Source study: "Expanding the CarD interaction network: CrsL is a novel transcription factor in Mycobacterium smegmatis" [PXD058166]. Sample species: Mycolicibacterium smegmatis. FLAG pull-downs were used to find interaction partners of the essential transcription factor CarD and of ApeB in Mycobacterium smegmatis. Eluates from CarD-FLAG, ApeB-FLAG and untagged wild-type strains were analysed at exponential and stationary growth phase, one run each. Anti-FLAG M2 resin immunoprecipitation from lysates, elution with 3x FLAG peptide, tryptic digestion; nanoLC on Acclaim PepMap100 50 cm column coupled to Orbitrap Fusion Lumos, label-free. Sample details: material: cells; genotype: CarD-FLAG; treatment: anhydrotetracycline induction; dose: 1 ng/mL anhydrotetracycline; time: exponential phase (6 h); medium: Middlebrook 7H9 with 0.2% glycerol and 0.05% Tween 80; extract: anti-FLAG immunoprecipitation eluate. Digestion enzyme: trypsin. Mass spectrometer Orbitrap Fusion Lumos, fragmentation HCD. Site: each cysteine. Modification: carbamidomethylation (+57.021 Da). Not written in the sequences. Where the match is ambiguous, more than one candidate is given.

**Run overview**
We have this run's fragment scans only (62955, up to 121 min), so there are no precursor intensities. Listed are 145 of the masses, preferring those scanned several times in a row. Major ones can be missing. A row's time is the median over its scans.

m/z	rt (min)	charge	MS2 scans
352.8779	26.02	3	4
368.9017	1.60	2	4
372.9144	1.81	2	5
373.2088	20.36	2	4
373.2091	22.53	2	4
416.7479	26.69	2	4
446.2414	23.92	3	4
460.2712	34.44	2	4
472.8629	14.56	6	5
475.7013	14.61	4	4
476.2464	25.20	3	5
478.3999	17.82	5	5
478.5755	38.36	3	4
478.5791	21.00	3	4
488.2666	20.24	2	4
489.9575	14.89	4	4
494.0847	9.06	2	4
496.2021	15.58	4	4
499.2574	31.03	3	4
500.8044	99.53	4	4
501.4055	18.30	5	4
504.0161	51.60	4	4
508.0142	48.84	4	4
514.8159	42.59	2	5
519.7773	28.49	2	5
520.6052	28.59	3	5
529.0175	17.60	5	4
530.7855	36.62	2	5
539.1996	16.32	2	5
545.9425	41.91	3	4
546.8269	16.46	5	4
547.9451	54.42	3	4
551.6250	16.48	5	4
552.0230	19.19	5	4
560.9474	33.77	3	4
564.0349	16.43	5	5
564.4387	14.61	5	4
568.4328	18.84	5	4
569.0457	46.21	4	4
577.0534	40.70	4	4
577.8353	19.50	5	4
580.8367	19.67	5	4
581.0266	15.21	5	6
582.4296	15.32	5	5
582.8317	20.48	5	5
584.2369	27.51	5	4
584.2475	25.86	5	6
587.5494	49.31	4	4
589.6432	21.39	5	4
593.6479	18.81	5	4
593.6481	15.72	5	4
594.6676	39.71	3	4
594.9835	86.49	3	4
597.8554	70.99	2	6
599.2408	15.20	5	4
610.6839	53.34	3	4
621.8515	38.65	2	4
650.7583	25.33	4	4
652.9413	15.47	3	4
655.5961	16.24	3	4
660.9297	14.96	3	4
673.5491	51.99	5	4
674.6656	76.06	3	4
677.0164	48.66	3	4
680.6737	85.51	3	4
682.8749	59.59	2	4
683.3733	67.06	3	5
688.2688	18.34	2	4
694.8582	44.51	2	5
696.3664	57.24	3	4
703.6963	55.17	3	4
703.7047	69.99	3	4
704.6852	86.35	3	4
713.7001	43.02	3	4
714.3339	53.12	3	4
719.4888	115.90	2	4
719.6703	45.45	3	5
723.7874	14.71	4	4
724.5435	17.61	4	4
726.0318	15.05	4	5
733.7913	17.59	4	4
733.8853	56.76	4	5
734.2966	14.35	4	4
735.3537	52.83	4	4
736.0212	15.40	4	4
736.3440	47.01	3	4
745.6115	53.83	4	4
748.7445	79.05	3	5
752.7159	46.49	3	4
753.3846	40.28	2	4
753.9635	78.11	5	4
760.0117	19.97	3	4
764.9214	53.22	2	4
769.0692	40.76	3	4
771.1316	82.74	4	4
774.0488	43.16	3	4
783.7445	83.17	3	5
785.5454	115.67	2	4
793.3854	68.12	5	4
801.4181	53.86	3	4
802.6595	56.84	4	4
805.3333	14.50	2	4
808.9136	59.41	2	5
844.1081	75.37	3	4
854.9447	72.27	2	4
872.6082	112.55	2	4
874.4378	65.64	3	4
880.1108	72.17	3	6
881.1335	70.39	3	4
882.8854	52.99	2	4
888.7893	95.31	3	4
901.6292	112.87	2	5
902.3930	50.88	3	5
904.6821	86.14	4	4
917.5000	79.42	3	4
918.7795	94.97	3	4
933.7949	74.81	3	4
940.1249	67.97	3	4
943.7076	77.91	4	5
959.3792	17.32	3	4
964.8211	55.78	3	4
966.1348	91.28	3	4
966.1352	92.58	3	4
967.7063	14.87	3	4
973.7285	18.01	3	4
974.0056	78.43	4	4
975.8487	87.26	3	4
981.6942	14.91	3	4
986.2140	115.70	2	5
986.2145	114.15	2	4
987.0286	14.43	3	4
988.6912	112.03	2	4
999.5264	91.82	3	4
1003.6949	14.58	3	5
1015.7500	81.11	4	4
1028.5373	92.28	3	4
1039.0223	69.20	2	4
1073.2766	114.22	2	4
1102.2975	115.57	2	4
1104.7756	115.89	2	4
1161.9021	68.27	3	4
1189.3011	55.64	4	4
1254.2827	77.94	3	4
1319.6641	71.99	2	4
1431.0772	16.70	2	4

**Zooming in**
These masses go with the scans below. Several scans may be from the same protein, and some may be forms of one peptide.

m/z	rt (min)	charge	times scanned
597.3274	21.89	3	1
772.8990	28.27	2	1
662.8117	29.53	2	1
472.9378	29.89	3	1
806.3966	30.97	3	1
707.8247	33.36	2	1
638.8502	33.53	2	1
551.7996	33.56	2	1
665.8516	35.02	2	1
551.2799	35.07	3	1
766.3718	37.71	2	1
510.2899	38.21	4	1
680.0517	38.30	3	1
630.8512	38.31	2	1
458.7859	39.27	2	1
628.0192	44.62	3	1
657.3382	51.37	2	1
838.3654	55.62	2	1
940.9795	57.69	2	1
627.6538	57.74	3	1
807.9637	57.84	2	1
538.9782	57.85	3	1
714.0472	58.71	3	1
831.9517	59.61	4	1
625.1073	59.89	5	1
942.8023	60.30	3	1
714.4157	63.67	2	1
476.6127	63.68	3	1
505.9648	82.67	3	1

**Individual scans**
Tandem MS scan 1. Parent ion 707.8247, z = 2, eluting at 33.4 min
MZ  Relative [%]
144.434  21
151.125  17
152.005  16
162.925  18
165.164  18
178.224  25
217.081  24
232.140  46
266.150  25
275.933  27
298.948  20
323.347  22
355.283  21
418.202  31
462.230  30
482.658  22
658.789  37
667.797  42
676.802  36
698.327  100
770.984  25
Match: unknown

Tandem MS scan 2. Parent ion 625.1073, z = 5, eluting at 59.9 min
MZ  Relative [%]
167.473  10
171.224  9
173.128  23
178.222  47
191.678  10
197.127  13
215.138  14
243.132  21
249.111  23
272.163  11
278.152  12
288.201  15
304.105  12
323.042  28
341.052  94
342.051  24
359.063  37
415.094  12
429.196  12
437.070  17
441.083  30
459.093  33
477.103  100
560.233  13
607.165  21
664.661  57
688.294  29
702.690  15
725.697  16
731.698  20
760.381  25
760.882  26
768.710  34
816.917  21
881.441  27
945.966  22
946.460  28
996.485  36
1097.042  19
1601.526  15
Match: ADLEMQIESLTEELAYLKKNHEEEMK [0.90]
Matched peaks: 278.152 [y(2) +MK] | 760.381 [y(12)^2] | 816.917 [y(13)^2 +L] | 881.441 [y(14)^2 +E] | 945.966 [y(15)^2 +E] | 996.485 [y(16)^2 +T] | 664.661 [y(16)^3] | 429.196 [b(4)] | 560.233 [b(5) +M] | 688.294 [b(6) +Q] | 272.163 [a(3)] | 760.882 [y(12)^2 isotope] | 946.460 [y(15)^2 isotope]

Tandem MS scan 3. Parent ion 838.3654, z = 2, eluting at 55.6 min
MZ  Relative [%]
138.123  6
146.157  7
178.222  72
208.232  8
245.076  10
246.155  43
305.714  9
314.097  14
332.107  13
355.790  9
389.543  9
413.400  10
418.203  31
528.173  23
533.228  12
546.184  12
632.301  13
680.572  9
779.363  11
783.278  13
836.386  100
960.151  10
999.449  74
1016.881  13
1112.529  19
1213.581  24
Match: EDSMTLYGFVDGDAR [0.99]
Matched peaks: 246.155 [y(2) +AR] | 418.203 [y(4) +GD] | 533.228 [y(5) +D] | 632.301 [y(6) +V] | 779.363 [y(7) +F] | 836.386 [y(8) +G] | 999.449 [y(9) +Y] | 1112.529 [y(10) +L] | 1213.581 [y(11) +T] | 245.076 [b(2) +ED] | 332.107 [b(3) +S] | 314.097 [b(3)-H2O] | 546.184 [b(5)-H2O]

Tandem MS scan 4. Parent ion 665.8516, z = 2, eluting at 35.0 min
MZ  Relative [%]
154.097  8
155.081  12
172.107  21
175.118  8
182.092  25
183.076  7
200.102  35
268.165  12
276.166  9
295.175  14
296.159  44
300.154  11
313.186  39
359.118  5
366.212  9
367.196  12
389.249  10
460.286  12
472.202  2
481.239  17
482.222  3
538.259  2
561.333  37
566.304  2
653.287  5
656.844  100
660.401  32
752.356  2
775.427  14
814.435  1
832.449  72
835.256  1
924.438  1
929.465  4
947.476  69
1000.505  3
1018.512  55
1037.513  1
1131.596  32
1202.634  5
Match: QALADGDVTALTR [0.99]
Matched peaks: 175.118 [y(1) +R] | 276.166 [y(2) +T] | 389.249 [y(3) +L] | 460.286 [y(4) +A] | 561.333 [y(5) +T] | 660.401 [y(6) +V] | 775.427 [y(7) +D] | 832.449 [y(8) +G] | 947.476 [y(9) +D] | 1018.512 [y(10) +A] | 1131.596 [y(11) +L] | 566.304 [y(11)^2] | 1202.634 [y(12) +A] | 200.102 [b(2) +QA] | 313.186 [b(3) +L] | 814.435 [y(8)-H2O] | 929.465 [y(9)-H2O] | 1000.505 [y(10)-H2O] | 182.092 [b(2)-H2O] | 183.076 [b(2)-NH3] | 295.175 [b(3)-H2O] | 296.159 [b(3)-NH3] | 366.212 [b(4)-H2O] | 367.196 [b(4)-NH3] | 481.239 [b(5)-H2O] | 482.222 [b(5)-NH3] | 538.259 [b(6)-H2O] | 653.287 [b(7)-H2O] | 752.356 [b(8)-H2O] | 924.438 [b(10)-H2O] | 1037.513 [b(11)-H2O] | 172.107 [a(2)] | 656.844 [parent-H2O^2] | 300.154 [internal-LAD] | 359.118 [internal-ADGD]

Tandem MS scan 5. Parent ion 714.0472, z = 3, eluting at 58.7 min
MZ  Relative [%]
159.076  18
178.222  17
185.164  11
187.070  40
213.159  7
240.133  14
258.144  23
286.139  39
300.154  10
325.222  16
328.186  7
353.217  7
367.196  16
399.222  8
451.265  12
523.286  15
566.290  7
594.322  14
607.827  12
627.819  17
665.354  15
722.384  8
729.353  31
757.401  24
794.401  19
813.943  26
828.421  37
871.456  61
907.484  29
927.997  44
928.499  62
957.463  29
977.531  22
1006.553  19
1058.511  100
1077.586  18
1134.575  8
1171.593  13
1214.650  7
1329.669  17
Match: GEVIDIALDHAVIEAAGVGYK [0.99]
Matched peaks: 367.196 [y(3) +GYK] | 523.286 [y(5) +GV] | 594.322 [y(6) +A] | 665.354 [y(7) +A] | 794.401 [y(8) +E] | 907.484 [y(9) +I] | 1006.553 [y(10) +V] | 1077.586 [y(11) +A] | 1214.650 [y(12) +H] | 607.827 [y(12)^2] | 1329.669 [y(13) +D] | 757.401 [y(15)^2 +AL] | 813.943 [y(16)^2 +I] | 871.456 [y(17)^2 +D] | 927.997 [y(18)^2 +I] | 977.531 [y(19)^2 +V] | 187.070 [b(2) +GE] | 286.139 [b(3) +V] | 399.222 [b(4) +I] | 1134.575 [b(11)] | 159.076 [a(2)] | 258.144 [a(3)] | 185.164 [internal-VI-CO] | 213.159 [internal-VI] | 300.154 [internal-DIA] | 328.186 [internal-VID] | 928.499 [y(18)^2 isotope]

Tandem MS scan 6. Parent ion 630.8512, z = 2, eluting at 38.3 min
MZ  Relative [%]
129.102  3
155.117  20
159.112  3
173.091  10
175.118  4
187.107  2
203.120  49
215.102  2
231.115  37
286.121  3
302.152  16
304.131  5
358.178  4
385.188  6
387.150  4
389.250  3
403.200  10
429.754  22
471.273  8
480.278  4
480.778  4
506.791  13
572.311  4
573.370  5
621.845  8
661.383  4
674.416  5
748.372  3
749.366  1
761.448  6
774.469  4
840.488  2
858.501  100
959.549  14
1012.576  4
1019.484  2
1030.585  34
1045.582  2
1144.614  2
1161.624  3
Match: VMATPSTLATLR [0.99]
Matched peaks: 175.118 [y(1) +R] | 389.250 [y(3) +TL] | 573.370 [y(5) +LA] | 674.416 [y(6) +T] | 761.448 [y(7) +S] | 858.501 [y(8) +P] | 429.754 [y(8)^2] | 959.549 [y(9) +T] | 480.278 [y(9)^2] | 1030.585 [y(10) +A] | 1161.624 [y(11) +M] | 231.115 [b(2) +VM] | 302.152 [b(3) +A] | 403.200 [b(4) +T] | 840.488 [y(8)-H2O] | 471.273 [y(9)-H2O^2] | 1012.576 [y(10)-H2O] | 506.791 [y(10)-H2O^2] | 572.311 [y(11)-H2O^2] | 385.188 [b(4)-H2O] | 203.120 [a(2)] | 621.845 [parent-H2O^2] | 173.091 [internal-AT] | 286.121 [internal-MAT-H2O] | 304.131 [internal-MAT] | 480.778 [y(9)^2 isotope]

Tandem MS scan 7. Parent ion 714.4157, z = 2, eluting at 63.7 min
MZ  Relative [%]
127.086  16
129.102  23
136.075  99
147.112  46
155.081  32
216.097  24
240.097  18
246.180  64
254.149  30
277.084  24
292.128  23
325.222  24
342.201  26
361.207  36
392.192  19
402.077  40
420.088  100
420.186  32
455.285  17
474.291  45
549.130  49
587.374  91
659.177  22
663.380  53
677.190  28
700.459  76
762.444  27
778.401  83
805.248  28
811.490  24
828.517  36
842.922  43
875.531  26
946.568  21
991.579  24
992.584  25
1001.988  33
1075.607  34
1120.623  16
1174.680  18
Match: GPVVEALVGLGFAAK [0.99]
Matched peaks: 147.112 [y(1) +K] | 663.380 [y(7)] | 762.444 [y(8) +V] | 875.531 [y(9) +L] | 946.568 [y(10) +A] | 1075.607 [y(11) +E] | 1174.680 [y(12) +V] | 155.081 [b(2) +GP] | 254.149 [b(3) +V] | 129.102 [y(1)-H2O] | 127.086 [a(2)]

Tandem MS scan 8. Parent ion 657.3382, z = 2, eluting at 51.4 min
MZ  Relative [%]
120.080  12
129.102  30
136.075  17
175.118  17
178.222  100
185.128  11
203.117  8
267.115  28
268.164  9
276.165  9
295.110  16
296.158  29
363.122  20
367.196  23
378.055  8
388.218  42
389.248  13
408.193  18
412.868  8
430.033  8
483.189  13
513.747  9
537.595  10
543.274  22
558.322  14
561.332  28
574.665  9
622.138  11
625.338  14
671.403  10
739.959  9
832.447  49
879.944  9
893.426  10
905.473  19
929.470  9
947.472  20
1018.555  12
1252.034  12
Against scan 4, the neutral mass is about 17.03 Da lighter. Shared peaks include scan 4's y(1), y(2), y(3), y(5), y(8) and y(9). Shifted by that mass: scan 4's b(3) to 296.158.
Match: (-17.03)-QALADGDVTALTR [0.99]
Matched peaks: 175.118 [y(1) +R] | 276.165 [y(2) +T] | 389.248 [y(3) +L] | 561.332 [y(5) +TA] | 388.218 [y(7)^2 +DV] | 832.447 [y(8) +G] | 947.472 [y(9) +D] | 296.158 [b(3) +(-17.03)-QAL] | 367.196 [b(4) +A] | 929.470 [y(9)-H2O] | 268.164 [a(3)]
Probably co-isolated: M(+15.99)FLSM(+15.99)LGIGPSK, 2+, precursor 656.83. Ions: 295.110 [b(2)] | 408.193 [b(3)] | 558.322 [y(6)] | 671.403 [y(7)] | 905.473 [y(9)] | 1018.555 [y(10)]

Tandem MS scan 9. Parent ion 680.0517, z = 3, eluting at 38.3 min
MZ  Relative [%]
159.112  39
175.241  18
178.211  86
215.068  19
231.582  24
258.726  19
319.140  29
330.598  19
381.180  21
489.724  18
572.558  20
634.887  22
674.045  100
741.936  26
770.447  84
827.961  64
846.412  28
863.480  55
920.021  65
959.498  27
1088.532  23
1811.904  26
Match: QALADGDVTALTRVPGIGKR [0.90]
Matched peaks: 634.887 [y(12)^2] | 741.936 [y(14)^2 +DV] | 770.447 [y(15)^2 +G] | 827.961 [y(16)^2 +D] | 863.480 [y(17)^2 +A] | 920.021 [y(18)^2 +L] | 674.045 [parent-H2O^3]

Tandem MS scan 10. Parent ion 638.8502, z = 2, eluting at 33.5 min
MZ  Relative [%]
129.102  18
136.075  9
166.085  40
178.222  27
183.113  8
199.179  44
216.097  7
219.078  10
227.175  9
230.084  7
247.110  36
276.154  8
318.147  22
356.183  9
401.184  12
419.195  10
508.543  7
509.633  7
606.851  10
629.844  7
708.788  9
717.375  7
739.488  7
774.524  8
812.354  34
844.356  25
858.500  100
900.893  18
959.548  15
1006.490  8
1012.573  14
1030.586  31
Compared with scan 6, the neutral mass is about 16.00 Da heavier. Recurring here: that scan's y(8), y(9) and y(10). Moved by the same mass: scan 6's b(2) to 247.110, b(3) to 318.147, b(4) to 419.195.
Match: VM(+15.99)ATPSTLATLR [0.90]
Matched peaks: 858.500 [y(8)] | 959.548 [y(9) +T] | 1030.586 [y(10) +A] | 247.110 [b(2) +VM(+15.99)] | 318.147 [b(3) +A] | 419.195 [b(4) +T] | 1012.573 [y(10)-H2O] | 183.113 [b(2)-CH4SO] | 401.184 [b(4)-H2O] | 606.851 [parent-CH4SO^2] | 629.844 [parent-H2O^2] | 219.078 [internal-M(+15.99)A]

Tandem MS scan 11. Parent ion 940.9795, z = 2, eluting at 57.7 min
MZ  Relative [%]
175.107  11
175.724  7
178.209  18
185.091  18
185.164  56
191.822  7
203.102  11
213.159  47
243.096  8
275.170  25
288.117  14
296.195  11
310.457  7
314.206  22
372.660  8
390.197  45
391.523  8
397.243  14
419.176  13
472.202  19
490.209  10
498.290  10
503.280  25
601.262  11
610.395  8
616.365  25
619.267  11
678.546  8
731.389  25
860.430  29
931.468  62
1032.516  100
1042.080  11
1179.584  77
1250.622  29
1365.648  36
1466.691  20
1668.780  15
Match: LVTTTDAFTAEDLLDGAK [0.99]
Matched peaks: 275.170 [y(3) +GAK] | 390.197 [y(4) +D] | 503.280 [y(5) +L] | 616.365 [y(6) +L] | 731.389 [y(7) +D] | 860.430 [y(8) +E] | 931.468 [y(9) +A] | 1032.516 [y(10) +T] | 1179.584 [y(11) +F] | 1250.622 [y(12) +A] | 1365.648 [y(13) +D] | 1466.691 [y(14) +T] | 1668.780 [y(16) +TT] | 213.159 [b(2) +LV] | 314.206 [b(3) +T] | 296.195 [b(3)-H2O] | 397.243 [b(4)-H2O] | 498.290 [b(5)-H2O] | 185.164 [a(2)] | 175.107 [internal-TT-CO] | 185.091 [internal-TT-H2O] | 203.102 [internal-TT] | 288.117 [internal-TDA] | 419.176 [internal-TTTD]

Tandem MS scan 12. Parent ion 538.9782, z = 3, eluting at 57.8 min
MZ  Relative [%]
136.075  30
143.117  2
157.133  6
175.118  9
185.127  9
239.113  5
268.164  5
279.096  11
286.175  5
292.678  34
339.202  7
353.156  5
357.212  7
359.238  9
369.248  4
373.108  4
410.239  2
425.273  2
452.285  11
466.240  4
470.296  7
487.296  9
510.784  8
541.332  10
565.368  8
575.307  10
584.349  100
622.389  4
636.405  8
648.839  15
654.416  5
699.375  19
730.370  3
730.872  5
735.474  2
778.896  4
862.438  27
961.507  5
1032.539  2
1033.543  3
Match: IALATLAVYDPQALR [0.99]
Matched peaks: 175.118 [y(1) +R] | 359.238 [y(3) +AL] | 487.296 [y(4) +Q] | 584.349 [y(5) +P] | 292.678 [y(5)^2] | 699.375 [y(6) +D] | 862.438 [y(7) +Y] | 961.507 [y(8) +V] | 1032.539 [y(9) +A] | 185.127 [b(2) +IA] | 369.248 [b(4) +LA] | 470.296 [b(5) +T] | 654.416 [b(7) +LA] | 452.285 [b(5)-H2O] | 565.368 [b(6)-H2O] | 636.405 [b(7)-H2O] | 735.474 [b(8)-H2O] | 157.133 [a(2)] | 268.164 [internal-LAT-H2O] | 279.096 [internal-YD] | 286.175 [internal-LAT] | 357.212 [internal-ALAT] | 410.239 [internal-PQAL] | 136.075 [imm(Y)] | 1033.543 [y(9) isotope]

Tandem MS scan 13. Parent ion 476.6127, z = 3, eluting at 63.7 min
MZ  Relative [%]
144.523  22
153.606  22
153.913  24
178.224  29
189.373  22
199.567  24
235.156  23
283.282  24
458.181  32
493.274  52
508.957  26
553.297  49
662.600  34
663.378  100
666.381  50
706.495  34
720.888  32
Match: GPVVEALVGLGFAAK [0.90]
Matched peaks: 493.274 [y(5)] | 663.378 [y(7) +GL] | 553.297 [b(6)] | 666.381 [b(7) +L]

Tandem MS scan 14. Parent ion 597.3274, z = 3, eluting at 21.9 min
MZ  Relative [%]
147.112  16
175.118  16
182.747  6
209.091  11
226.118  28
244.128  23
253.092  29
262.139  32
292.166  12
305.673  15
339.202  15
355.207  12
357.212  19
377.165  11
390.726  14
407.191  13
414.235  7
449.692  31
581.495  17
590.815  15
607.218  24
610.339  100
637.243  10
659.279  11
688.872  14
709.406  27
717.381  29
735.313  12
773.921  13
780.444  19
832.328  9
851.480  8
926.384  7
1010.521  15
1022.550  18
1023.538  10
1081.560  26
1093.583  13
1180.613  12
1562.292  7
Match: DKIGPVSAGGGAAVGGHAIR [0.99]
Matched peaks: 175.118 [y(1) +R] | 610.339 [y(6)] | 305.673 [y(6)^2] | 709.406 [y(7) +V] | 355.207 [y(7)^2] | 780.444 [y(8) +A] | 390.726 [y(8)^2] | 851.480 [y(9) +A] | 1022.550 [y(12) +GGG] | 1093.583 [y(13) +A] | 688.872 [y(16)^2 +PVS] | 717.381 [y(17)^2 +G] | 773.921 [y(18)^2 +I] | 244.128 [b(2) +DK] | 357.212 [b(3) +I] | 414.235 [b(4) +G] | 1010.521 [b(12)] | 1081.560 [b(13) +A] | 590.815 [b(14)^2 +V] | 226.118 [b(2)-H2O] | 339.202 [b(3)-H2O]

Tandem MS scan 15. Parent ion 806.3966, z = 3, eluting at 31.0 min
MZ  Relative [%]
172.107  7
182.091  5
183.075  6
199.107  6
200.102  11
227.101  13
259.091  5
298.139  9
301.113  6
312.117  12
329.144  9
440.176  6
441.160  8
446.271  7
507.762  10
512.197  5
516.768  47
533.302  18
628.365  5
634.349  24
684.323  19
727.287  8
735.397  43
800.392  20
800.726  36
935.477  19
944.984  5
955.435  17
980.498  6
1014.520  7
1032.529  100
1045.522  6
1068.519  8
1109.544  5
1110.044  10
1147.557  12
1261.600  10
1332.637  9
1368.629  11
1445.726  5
Match: QAEEATDKVLANDPEATTSSALR [0.99]
Matched peaks: 446.271 [y(4)] | 533.302 [y(5) +S] | 634.349 [y(6) +T] | 735.397 [y(7) +T] | 935.477 [y(9) +EA] | 1032.529 [y(10) +P] | 516.768 [y(10)^2] | 1147.557 [y(11) +D] | 1261.600 [y(12) +N] | 1332.637 [y(13) +A] | 1445.726 [y(14) +L] | 944.984 [y(18)^2] | 980.498 [y(19)^2 +A] | 1109.544 [y(21)^2 +EE] | 200.102 [b(2) +QA] | 329.144 [b(3) +E] | 1014.520 [y(10)-H2O] | 507.762 [y(10)-H2O^2] | 182.091 [b(2)-H2O] | 183.075 [b(2)-NH3] | 312.117 [b(3)-NH3] | 440.176 [b(4)-H2O] | 441.160 [b(4)-NH3] | 512.197 [b(5)-NH3] | 727.287 [b(7)-H2O] | 955.435 [b(9)-NH3] | 1068.519 [b(10)-NH3] | 1368.629 [b(13)-NH3] | 684.323 [b(13)-H2O^2] | 172.107 [a(2)] | 800.392 [parent-H2O^3] | 800.726 [parent-NH3^3] | 199.107 [internal-PE-CO] | 227.101 [internal-PE] | 259.091 [internal-EE] | 298.139 [internal-PEA] | 301.113 [internal-AND] | 1110.044 [y(21)^2 isotope]

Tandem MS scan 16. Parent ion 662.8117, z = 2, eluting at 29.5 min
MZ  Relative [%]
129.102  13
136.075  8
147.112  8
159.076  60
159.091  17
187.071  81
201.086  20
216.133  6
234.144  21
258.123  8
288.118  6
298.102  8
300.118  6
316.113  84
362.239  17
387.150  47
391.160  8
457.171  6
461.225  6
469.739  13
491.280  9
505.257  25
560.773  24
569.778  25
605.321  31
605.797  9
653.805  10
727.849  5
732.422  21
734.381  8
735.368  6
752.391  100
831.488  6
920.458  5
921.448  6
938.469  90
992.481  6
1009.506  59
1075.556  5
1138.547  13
Match: DAEAWFNEKSK [0.99]
Matched peaks: 147.112 [y(1) +K] | 234.144 [y(2) +S] | 362.239 [y(3) +K] | 491.280 [y(4) +E] | 605.321 [y(5) +N] | 752.391 [y(6) +F] | 938.469 [y(7) +W] | 469.739 [y(7)^2] | 1009.506 [y(8) +A] | 505.257 [y(8)^2] | 1138.547 [y(9) +E] | 569.778 [y(9)^2] | 187.071 [b(2) +DA] | 316.113 [b(3) +E] | 387.150 [b(4) +A] | 129.102 [y(1)-H2O] | 216.133 [y(2)-H2O] | 734.381 [y(6)-H2O] | 735.368 [y(6)-NH3] | 920.458 [y(7)-H2O] | 921.448 [y(7)-NH3] | 461.225 [y(7)-NH3^2] | 992.481 [y(8)-NH3] | 560.773 [y(9)-H2O^2] | 298.102 [b(3)-H2O] | 159.076 [a(2)] | 288.118 [a(3)] | 653.805 [parent-H2O^2] | 201.086 [internal-AE] | 258.123 [internal-AW] | 391.160 [internal-FNE] | 159.091 [imm(W)]

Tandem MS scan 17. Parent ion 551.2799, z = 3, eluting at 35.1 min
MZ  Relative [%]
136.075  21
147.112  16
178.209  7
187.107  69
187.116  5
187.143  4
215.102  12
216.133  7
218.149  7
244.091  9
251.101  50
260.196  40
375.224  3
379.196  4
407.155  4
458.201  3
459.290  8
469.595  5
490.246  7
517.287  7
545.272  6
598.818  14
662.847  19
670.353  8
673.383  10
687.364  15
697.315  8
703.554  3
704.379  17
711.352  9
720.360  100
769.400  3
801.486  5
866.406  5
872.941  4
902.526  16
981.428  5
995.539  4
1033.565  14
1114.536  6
Match: DYSKYYKTIDDLK [0.99]
Matched peaks: 147.112 [y(1) +K] | 260.196 [y(2) +L] | 375.224 [y(3) +D] | 490.246 [y(4) +D] | 704.379 [y(6) +TI] | 995.539 [y(8) +YK] | 687.364 [y(11)^2 +SKY] | 251.101 [a(2)] | 545.272 [parent-H2O^3] | 379.196 [internal-YSK] | 136.075 [imm(Y)]
Probably co-isolated: DVDGAYMTKVDLQAK, 3+, precursor 551.94. Ions: 215.102 [b(2)] | 218.149 [y(2)] | 459.290 [y(4)] | 673.383 [y(6)] | 902.526 [y(8)] | 981.428 [b(9)] | 1033.565 [y(9)]

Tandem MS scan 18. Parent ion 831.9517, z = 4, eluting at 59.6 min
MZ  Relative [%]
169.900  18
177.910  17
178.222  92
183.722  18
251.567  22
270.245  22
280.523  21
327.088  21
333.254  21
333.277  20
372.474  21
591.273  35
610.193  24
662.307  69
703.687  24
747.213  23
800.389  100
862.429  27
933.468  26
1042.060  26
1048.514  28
Match: RNVQALEIELQSQLALKQSLEASLAETEGR [0.60]; alternatively something unlisted [0.40]
Matched peaks: 591.273 [y(5)] | 662.307 [y(6) +A] | 862.429 [y(8) +SL] | 933.468 [y(9) +A]

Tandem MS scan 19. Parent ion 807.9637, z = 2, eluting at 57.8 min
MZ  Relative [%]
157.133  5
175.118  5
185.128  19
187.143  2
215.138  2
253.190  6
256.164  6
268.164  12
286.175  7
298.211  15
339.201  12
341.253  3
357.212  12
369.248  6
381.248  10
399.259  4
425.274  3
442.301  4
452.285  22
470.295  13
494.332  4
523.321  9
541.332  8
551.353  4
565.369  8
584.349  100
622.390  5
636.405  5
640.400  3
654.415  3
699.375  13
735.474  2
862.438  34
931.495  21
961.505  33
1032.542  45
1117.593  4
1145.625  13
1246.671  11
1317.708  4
Same neutral mass as scan 12, at another charge and at about the same time. Recurring here: that scan's b(5), b(7), y(1), y(5), y(6), y(7), y(8) and y(9).
Match: IALATLAVYDPQALR [0.99]
Matched peaks: 175.118 [y(1) +R] | 584.349 [y(5)] | 699.375 [y(6) +D] | 862.438 [y(7) +Y] | 961.505 [y(8) +V] | 1032.542 [y(9) +A] | 1145.625 [y(10) +L] | 1246.671 [y(11) +T] | 1317.708 [y(12) +A] | 185.128 [b(2) +IA] | 298.211 [b(3) +L] | 369.248 [b(4) +A] | 470.295 [b(5) +T] | 654.415 [b(7) +LA] | 452.285 [b(5)-H2O] | 565.369 [b(6)-H2O] | 636.405 [b(7)-H2O] | 735.474 [b(8)-H2O] | 157.133 [a(2)] | 341.253 [a(4)] | 442.301 [a(5)] | 187.143 [internal-TL-CO] | 215.138 [internal-TL] | 256.164 [internal-ALA] | 268.164 [internal-LAT-H2O] | 286.175 [internal-LAT] | 357.212 [internal-ALAT] | 399.259 [internal-LATL]

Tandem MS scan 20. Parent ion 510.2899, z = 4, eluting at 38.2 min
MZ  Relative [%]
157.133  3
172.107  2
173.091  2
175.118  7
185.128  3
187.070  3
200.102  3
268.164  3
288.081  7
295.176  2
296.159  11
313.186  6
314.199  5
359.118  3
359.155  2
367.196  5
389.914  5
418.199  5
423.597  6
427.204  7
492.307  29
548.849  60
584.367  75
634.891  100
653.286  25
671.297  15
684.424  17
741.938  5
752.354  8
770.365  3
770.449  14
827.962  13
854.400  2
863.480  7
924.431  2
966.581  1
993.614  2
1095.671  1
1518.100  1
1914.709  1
The same neutral mass as scan 9, in a different charge state and at about the same time. Shared peaks include scan 9's y(12)^2, y(14)^2, y(15)^2, y(16)^2 and y(17)^2.
Match: QALADGDVTALTRVPGIGKR [0.99]
Matched peaks: 175.118 [y(1) +R] | 314.199 [y(6)^2] | 492.307 [y(9)^2 +TRV] | 548.849 [y(10)^2 +L] | 584.367 [y(11)^2 +A] | 389.914 [y(11)^3] | 634.891 [y(12)^2 +T] | 423.597 [y(12)^3] | 684.424 [y(13)^2 +V] | 741.938 [y(14)^2 +D] | 770.449 [y(15)^2 +G] | 827.962 [y(16)^2 +D] | 863.480 [y(17)^2 +A] | 200.102 [b(2) +QA] | 313.186 [b(3) +L] | 671.297 [b(7)] | 770.365 [b(8) +V] | 966.581 [y(9)-NH3] | 295.176 [b(3)-H2O] | 296.159 [b(3)-NH3] | 367.196 [b(4)-NH3] | 653.286 [b(7)-H2O] | 752.354 [b(8)-H2O] | 924.431 [b(10)-H2O] | 172.107 [a(2)] | 157.133 [internal-AL-CO] | 173.091 [internal-TA] | 185.128 [internal-AL] | 187.070 [internal-AD] | 268.164 [internal-PGI] | 288.081 [internal-DGD] | 359.118 [internal-ADGD]

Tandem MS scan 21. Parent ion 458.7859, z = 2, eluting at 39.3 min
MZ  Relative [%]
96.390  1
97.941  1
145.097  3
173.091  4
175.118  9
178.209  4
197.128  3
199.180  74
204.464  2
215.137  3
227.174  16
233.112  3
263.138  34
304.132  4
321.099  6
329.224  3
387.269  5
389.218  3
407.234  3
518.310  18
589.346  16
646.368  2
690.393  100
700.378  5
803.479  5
Match: LITAMIVR [0.99]
Matched peaks: 175.118 [y(1) +R] | 387.269 [y(3) +IV] | 518.310 [y(4) +M] | 589.346 [y(5) +A] | 690.393 [y(6) +T] | 803.479 [y(7) +I] | 227.174 [b(2) +LI] | 199.180 [a(2)] | 145.097 [internal-TA-CO] | 173.091 [internal-TA] | 197.128 [internal-IT-H2O] | 215.137 [internal-IT] | 304.132 [internal-TAM]

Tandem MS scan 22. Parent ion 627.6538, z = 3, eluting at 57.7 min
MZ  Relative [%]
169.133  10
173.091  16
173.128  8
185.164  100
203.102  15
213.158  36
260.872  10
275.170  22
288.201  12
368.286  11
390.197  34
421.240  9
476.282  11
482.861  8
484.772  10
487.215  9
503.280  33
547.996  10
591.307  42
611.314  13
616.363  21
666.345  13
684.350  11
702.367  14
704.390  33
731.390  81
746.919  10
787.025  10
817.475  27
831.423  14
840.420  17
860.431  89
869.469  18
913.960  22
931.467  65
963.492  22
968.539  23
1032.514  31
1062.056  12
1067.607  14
The same neutral mass as scan 11, in a different charge state and at about the same time. Shared peaks include scan 11's y(3), y(4), y(5), y(6), y(7), y(8), y(9) and y(10).
Match: LVTTTDAFTAEDLLDGAK [0.99]
Matched peaks: 275.170 [y(3) +GAK] | 390.197 [y(4) +D] | 503.280 [y(5) +L] | 616.363 [y(6) +L] | 731.390 [y(7) +D] | 860.431 [y(8) +E] | 931.467 [y(9) +A] | 1032.514 [y(10) +T] | 213.158 [b(2) +LV] | 702.367 [b(7)] | 684.350 [b(7)-H2O] | 831.423 [b(8)-H2O] | 185.164 [a(2)] | 173.091 [internal-TA] | 203.102 [internal-TT]

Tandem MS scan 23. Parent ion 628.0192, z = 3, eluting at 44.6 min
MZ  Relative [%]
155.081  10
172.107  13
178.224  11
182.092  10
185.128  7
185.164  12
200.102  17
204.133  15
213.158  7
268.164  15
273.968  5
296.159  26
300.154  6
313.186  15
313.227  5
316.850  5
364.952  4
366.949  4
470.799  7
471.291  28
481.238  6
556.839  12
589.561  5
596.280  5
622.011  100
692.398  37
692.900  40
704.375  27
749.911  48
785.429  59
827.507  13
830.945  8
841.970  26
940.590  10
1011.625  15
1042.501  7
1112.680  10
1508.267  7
Relative to scan 20, the neutral mass is about 156.09 Da lighter. Recurring here: that scan's b(2) and b(3). Shifted by that mass, divided by the ion's charge: that scan's y(10)^2 to 470.799 (y(9)^2 here), y(12)^2 to 556.839 (y(11)^2 here), y(15)^2 to 692.398 (y(14)^2 here), y(16)^2 to 749.911 (y(15)^2 here), y(17)^2 to 785.429 (y(16)^2 here).
Match: QALADGDVTALTRVPGIGK [0.99]
Matched peaks: 204.133 [y(2) +GK] | 471.291 [y(5) +PGI] | 827.507 [y(8) +TRV] | 940.590 [y(9) +L] | 470.799 [y(9)^2] | 1011.625 [y(10) +A] | 1112.680 [y(11) +T] | 556.839 [y(11)^2] | 692.398 [y(14)^2 +GDV] | 749.911 [y(15)^2 +D] | 785.429 [y(16)^2 +A] | 841.970 [y(17)^2 +L] | 200.102 [b(2) +QA] | 313.186 [b(3) +L] | 182.092 [b(2)-H2O] | 296.159 [b(3)-NH3] | 481.238 [b(5)-H2O] | 830.945 [b(17)-H2O^2] | 172.107 [a(2)] | 622.011 [parent-H2O^3] | 155.081 [internal-PG] | 185.128 [internal-AL] | 268.164 [internal-PGI] | 300.154 [internal-LAD] | 692.900 [y(14)^2 isotope]

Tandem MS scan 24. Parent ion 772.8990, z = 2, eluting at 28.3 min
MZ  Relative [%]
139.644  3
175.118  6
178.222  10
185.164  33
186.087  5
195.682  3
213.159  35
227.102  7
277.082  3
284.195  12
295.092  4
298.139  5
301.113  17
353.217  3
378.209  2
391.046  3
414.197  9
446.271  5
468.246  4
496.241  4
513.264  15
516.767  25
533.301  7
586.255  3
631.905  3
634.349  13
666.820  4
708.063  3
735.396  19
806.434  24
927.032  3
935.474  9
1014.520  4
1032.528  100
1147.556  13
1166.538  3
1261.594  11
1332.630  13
Compared with scan 15, this peptide measures about 872.38 Da lighter. Shared peaks include that scan's y(6), y(7), y(9), y(10), y(10)^2, y(11), y(12) and y(13).
Match: VLANDPEATTSSALR [0.99]
Matched peaks: 175.118 [y(1) +R] | 446.271 [y(4) +SAL] | 533.301 [y(5) +S] | 634.349 [y(6) +T] | 735.396 [y(7) +T] | 806.434 [y(8) +A] | 935.474 [y(9) +E] | 468.246 [y(9)^2] | 1032.528 [y(10) +P] | 516.767 [y(10)^2] | 1147.556 [y(11) +D] | 1261.594 [y(12) +N] | 1332.630 [y(13) +A] | 666.820 [y(13)^2] | 213.159 [b(2) +VL] | 284.195 [b(3) +A] | 513.264 [b(5) +ND] | 1014.520 [y(10)-H2O] | 496.241 [b(5)-NH3] | 185.164 [a(2)] | 186.087 [internal-AN] | 227.102 [internal-PE] | 298.139 [internal-PEA] | 301.113 [internal-AND] | 414.197 [internal-LAND]

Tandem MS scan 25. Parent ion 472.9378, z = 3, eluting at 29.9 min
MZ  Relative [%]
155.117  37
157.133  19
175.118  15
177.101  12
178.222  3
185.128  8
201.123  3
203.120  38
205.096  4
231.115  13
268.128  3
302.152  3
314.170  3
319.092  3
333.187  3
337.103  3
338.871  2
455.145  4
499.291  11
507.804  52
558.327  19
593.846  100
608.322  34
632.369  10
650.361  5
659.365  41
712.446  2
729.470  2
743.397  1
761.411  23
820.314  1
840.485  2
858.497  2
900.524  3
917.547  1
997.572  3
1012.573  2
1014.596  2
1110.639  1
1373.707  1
Compared with scan 6, the neutral mass is about 156.10 Da heavier. The peaks in common include that scan's b(2), b(3) and y(1). Shifted by that mass, divided by the ion's charge: that scan's y(5) to 729.470 (y(6) here), y(7) to 917.547 (y(8) here), y(8) to 1014.596 (y(9) here), y(8)^2 to 507.804 (y(9)^2 here), y(9)^2 to 558.327 (y(10)^2 here).
Match: VMATPSTLATLRR [0.99]
Matched peaks: 175.118 [y(1) +R] | 729.470 [y(6)] | 917.547 [y(8) +ST] | 1014.596 [y(9) +P] | 507.804 [y(9)^2] | 558.327 [y(10)^2 +T] | 593.846 [y(11)^2 +A] | 659.365 [y(12)^2 +M] | 231.115 [b(2) +VM] | 302.152 [b(3) +A] | 712.446 [y(6)-NH3] | 900.524 [y(8)-NH3] | 997.572 [y(9)-NH3] | 499.291 [y(9)-NH3^2] | 650.361 [y(12)-H2O^2] | 203.120 [a(2)] | 157.133 [internal-LA-CO] | 185.128 [internal-LA]

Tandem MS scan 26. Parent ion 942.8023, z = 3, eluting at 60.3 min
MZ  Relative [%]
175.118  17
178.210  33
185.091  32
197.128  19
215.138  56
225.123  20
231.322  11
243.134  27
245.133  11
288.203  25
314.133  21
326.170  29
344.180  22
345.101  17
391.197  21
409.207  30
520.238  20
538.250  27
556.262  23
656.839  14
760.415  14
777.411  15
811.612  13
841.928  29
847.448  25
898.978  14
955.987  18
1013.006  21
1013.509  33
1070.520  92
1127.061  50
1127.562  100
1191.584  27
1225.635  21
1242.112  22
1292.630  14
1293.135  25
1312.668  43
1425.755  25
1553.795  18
Match: ELTTEIDNN(+0.98)IEQISSYKSEITELR [0.80]; alternatively ELTTEIDN(+0.98)NIEQISSYKSEITELR [0.15]
The fragments leave the site open.
Matched peaks, taking the likeliest candidate: 175.118 [y(1) +R] | 288.203 [y(2) +L] | 760.415 [y(6)] | 847.448 [y(7) +S] | 1225.635 [y(10) +SYK] | 1312.668 [y(11) +S] | 656.839 [y(11)^2] | 1425.755 [y(12) +I] | 777.411 [y(13)^2 +Q] | 841.928 [y(14)^2 +E] | 955.987 [y(16)^2 +N(+0.98)I] | 1013.006 [y(17)^2 +N] | 1070.520 [y(18)^2 +D] | 1127.061 [y(19)^2 +I] | 1191.584 [y(20)^2 +E] | 1242.112 [y(21)^2 +T] | 1292.630 [y(22)^2 +T] | 243.134 [b(2) +EL] | 344.180 [b(3) +T] | 225.123 [b(2)-H2O] | 326.170 [b(3)-H2O] | 556.262 [b(5)-H2O] | 215.138 [a(2)] | 345.101 [internal-DNN(+0.98)] | 1013.509 [y(17)^2 isotope] | 1127.562 [y(19)^2 isotope] | 1293.135 [y(22)^2 isotope]

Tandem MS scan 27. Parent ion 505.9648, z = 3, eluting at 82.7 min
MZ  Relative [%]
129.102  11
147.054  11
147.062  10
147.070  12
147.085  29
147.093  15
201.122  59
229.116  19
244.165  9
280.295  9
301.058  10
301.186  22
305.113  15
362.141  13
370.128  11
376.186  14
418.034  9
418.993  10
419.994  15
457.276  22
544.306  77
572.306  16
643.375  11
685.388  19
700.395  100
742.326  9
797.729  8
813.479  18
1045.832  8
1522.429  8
Match: DLFLTLLGVSGVGPK [0.99]
Matched peaks: 244.165 [y(2) +PK] | 301.186 [y(3) +G] | 457.276 [y(5) +GV] | 544.306 [y(6) +S] | 643.375 [y(7) +V] | 700.395 [y(8) +G] | 813.479 [y(9) +L] | 229.116 [b(2) +DL] | 376.186 [b(3) +F] | 129.102 [y(1)-H2O] | 572.306 [b(5)-H2O] | 685.388 [b(6)-H2O] | 201.122 [a(2)]

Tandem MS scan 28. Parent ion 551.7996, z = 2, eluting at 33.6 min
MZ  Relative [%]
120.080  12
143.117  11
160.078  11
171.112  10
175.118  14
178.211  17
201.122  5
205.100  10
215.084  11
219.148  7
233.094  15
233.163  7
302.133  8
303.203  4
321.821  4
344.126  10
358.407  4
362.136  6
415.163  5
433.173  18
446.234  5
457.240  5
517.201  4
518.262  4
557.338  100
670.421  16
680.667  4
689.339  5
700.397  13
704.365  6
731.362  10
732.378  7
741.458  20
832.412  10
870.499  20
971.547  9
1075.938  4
Match: MTEAIPLATR [0.99]
Matched peaks: 175.118 [y(1) +R] | 557.338 [y(5)] | 670.421 [y(6) +I] | 741.458 [y(7) +A] | 870.499 [y(8) +E] | 971.547 [y(9) +T] | 233.094 [b(2) +MT] | 362.136 [b(3) +E] | 433.173 [b(4) +A] | 215.084 [b(2)-H2O] | 344.126 [b(3)-H2O] | 415.163 [b(4)-H2O] | 205.100 [a(2)] | 302.133 [internal-TEA]

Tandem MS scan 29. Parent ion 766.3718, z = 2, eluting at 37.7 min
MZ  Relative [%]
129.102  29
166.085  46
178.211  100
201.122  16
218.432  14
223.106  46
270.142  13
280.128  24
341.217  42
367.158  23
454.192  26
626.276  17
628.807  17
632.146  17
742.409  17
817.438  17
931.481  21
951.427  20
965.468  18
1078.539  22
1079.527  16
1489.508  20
Match: ISSSKGSLGGGFSSGGF [0.99]
Matched peaks: 166.085 [y(1) +F] | 223.106 [y(2) +G] | 280.128 [y(3) +G] | 367.158 [y(4) +S] | 454.192 [y(5) +S] | 201.122 [b(2) +IS] | 817.438 [b(9)] | 931.481 [b(11) +GG] | 1078.539 [b(12) +F] | 270.142 [b(3)-H2O] | 742.409 [b(8)-H2O]

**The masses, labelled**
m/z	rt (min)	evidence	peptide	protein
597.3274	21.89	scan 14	DKIGPVSAGGGAAVGGHAIR	ruvA
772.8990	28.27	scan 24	VLANDPEATTSSALR	ruvA
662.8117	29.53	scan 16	DAEAWFNEKSK	KRT10 of Homo sapiens (or a close relative), a contaminant
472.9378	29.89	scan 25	VMATPSTLATLRR	ruvA
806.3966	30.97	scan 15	QAEEATDKVLANDPEATTSSALR	ruvA
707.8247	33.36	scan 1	unknown	-
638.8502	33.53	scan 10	VM(+15.99)ATPSTLATLR	ruvA
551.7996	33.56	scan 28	MTEAIPLATR	fabG4
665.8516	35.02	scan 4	QALADGDVTALTR	ruvA
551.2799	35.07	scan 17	DYSKYYKTIDDLK	KRT10 of Homo sapiens (or a close relative), a contaminant
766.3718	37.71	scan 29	ISSSKGSLGGGFSSGGF	KRT10 of Homo sapiens (or a close relative), a contaminant
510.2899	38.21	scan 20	QALADGDVTALTRVPGIGKR	ruvA
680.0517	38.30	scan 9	QALADGDVTALTRVPGIGKR	ruvA
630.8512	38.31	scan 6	VMATPSTLATLR	ruvA
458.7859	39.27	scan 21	LITAMIVR	ruvA
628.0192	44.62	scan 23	QALADGDVTALTRVPGIGK	ruvA
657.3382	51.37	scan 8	(-17.03)-QALADGDVTALTR	ruvA
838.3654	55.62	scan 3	EDSMTLYGFVDGDAR	ruvA
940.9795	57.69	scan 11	LVTTTDAFTAEDLLDGAK	sodC
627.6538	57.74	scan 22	LVTTTDAFTAEDLLDGAK	sodC
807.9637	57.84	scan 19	IALATLAVYDPQALR	ruvA
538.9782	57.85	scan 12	IALATLAVYDPQALR	ruvA
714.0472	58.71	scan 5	GEVIDIALDHAVIEAAGVGYK	ruvA
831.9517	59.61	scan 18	RNVQALEIELQSQLALKQSLEASLAETEGR (uncertain)	KRT10 of Homo sapiens (or a close relative), a contaminant, if the peptide is right
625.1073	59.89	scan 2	ADLEMQIESLTEELAYLKKNHEEEMK	KRT10 of Homo sapiens (or a close relative), a contaminant
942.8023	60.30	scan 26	ELTTEIDNN(+0.98)IEQISSYKSEITELR (site uncertain)	KRT10 of Homo sapiens (or a close relative), a contaminant
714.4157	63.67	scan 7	GPVVEALVGLGFAAK	ruvA
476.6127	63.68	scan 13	GPVVEALVGLGFAAK	ruvA
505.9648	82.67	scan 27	DLFLTLLGVSGVGPK	ruvA

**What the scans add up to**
- Scans 2, 16, 17, 26 and 29: 5 peptides of Keratin, type I cytoskeletal 10 (KRT10, P13645, Homo sapiens), a common contaminant. These scans cover residues 36-52, 195-207, 267-292 and 335-369 of its 584 residues. Scan 18 may belong here too.
- Scans 3, 4, 5, 6, 7, 8, 9, 10, 12, 13, 14, 15, 19, 20, 21, 23, 24, 25 and 27: 14 peptides of Holliday junction branch migration complex subunit RuvA (ruvA, A0QWH5). These scans cover residues 7-40, 46-118 and 129-186 of its 195 residues.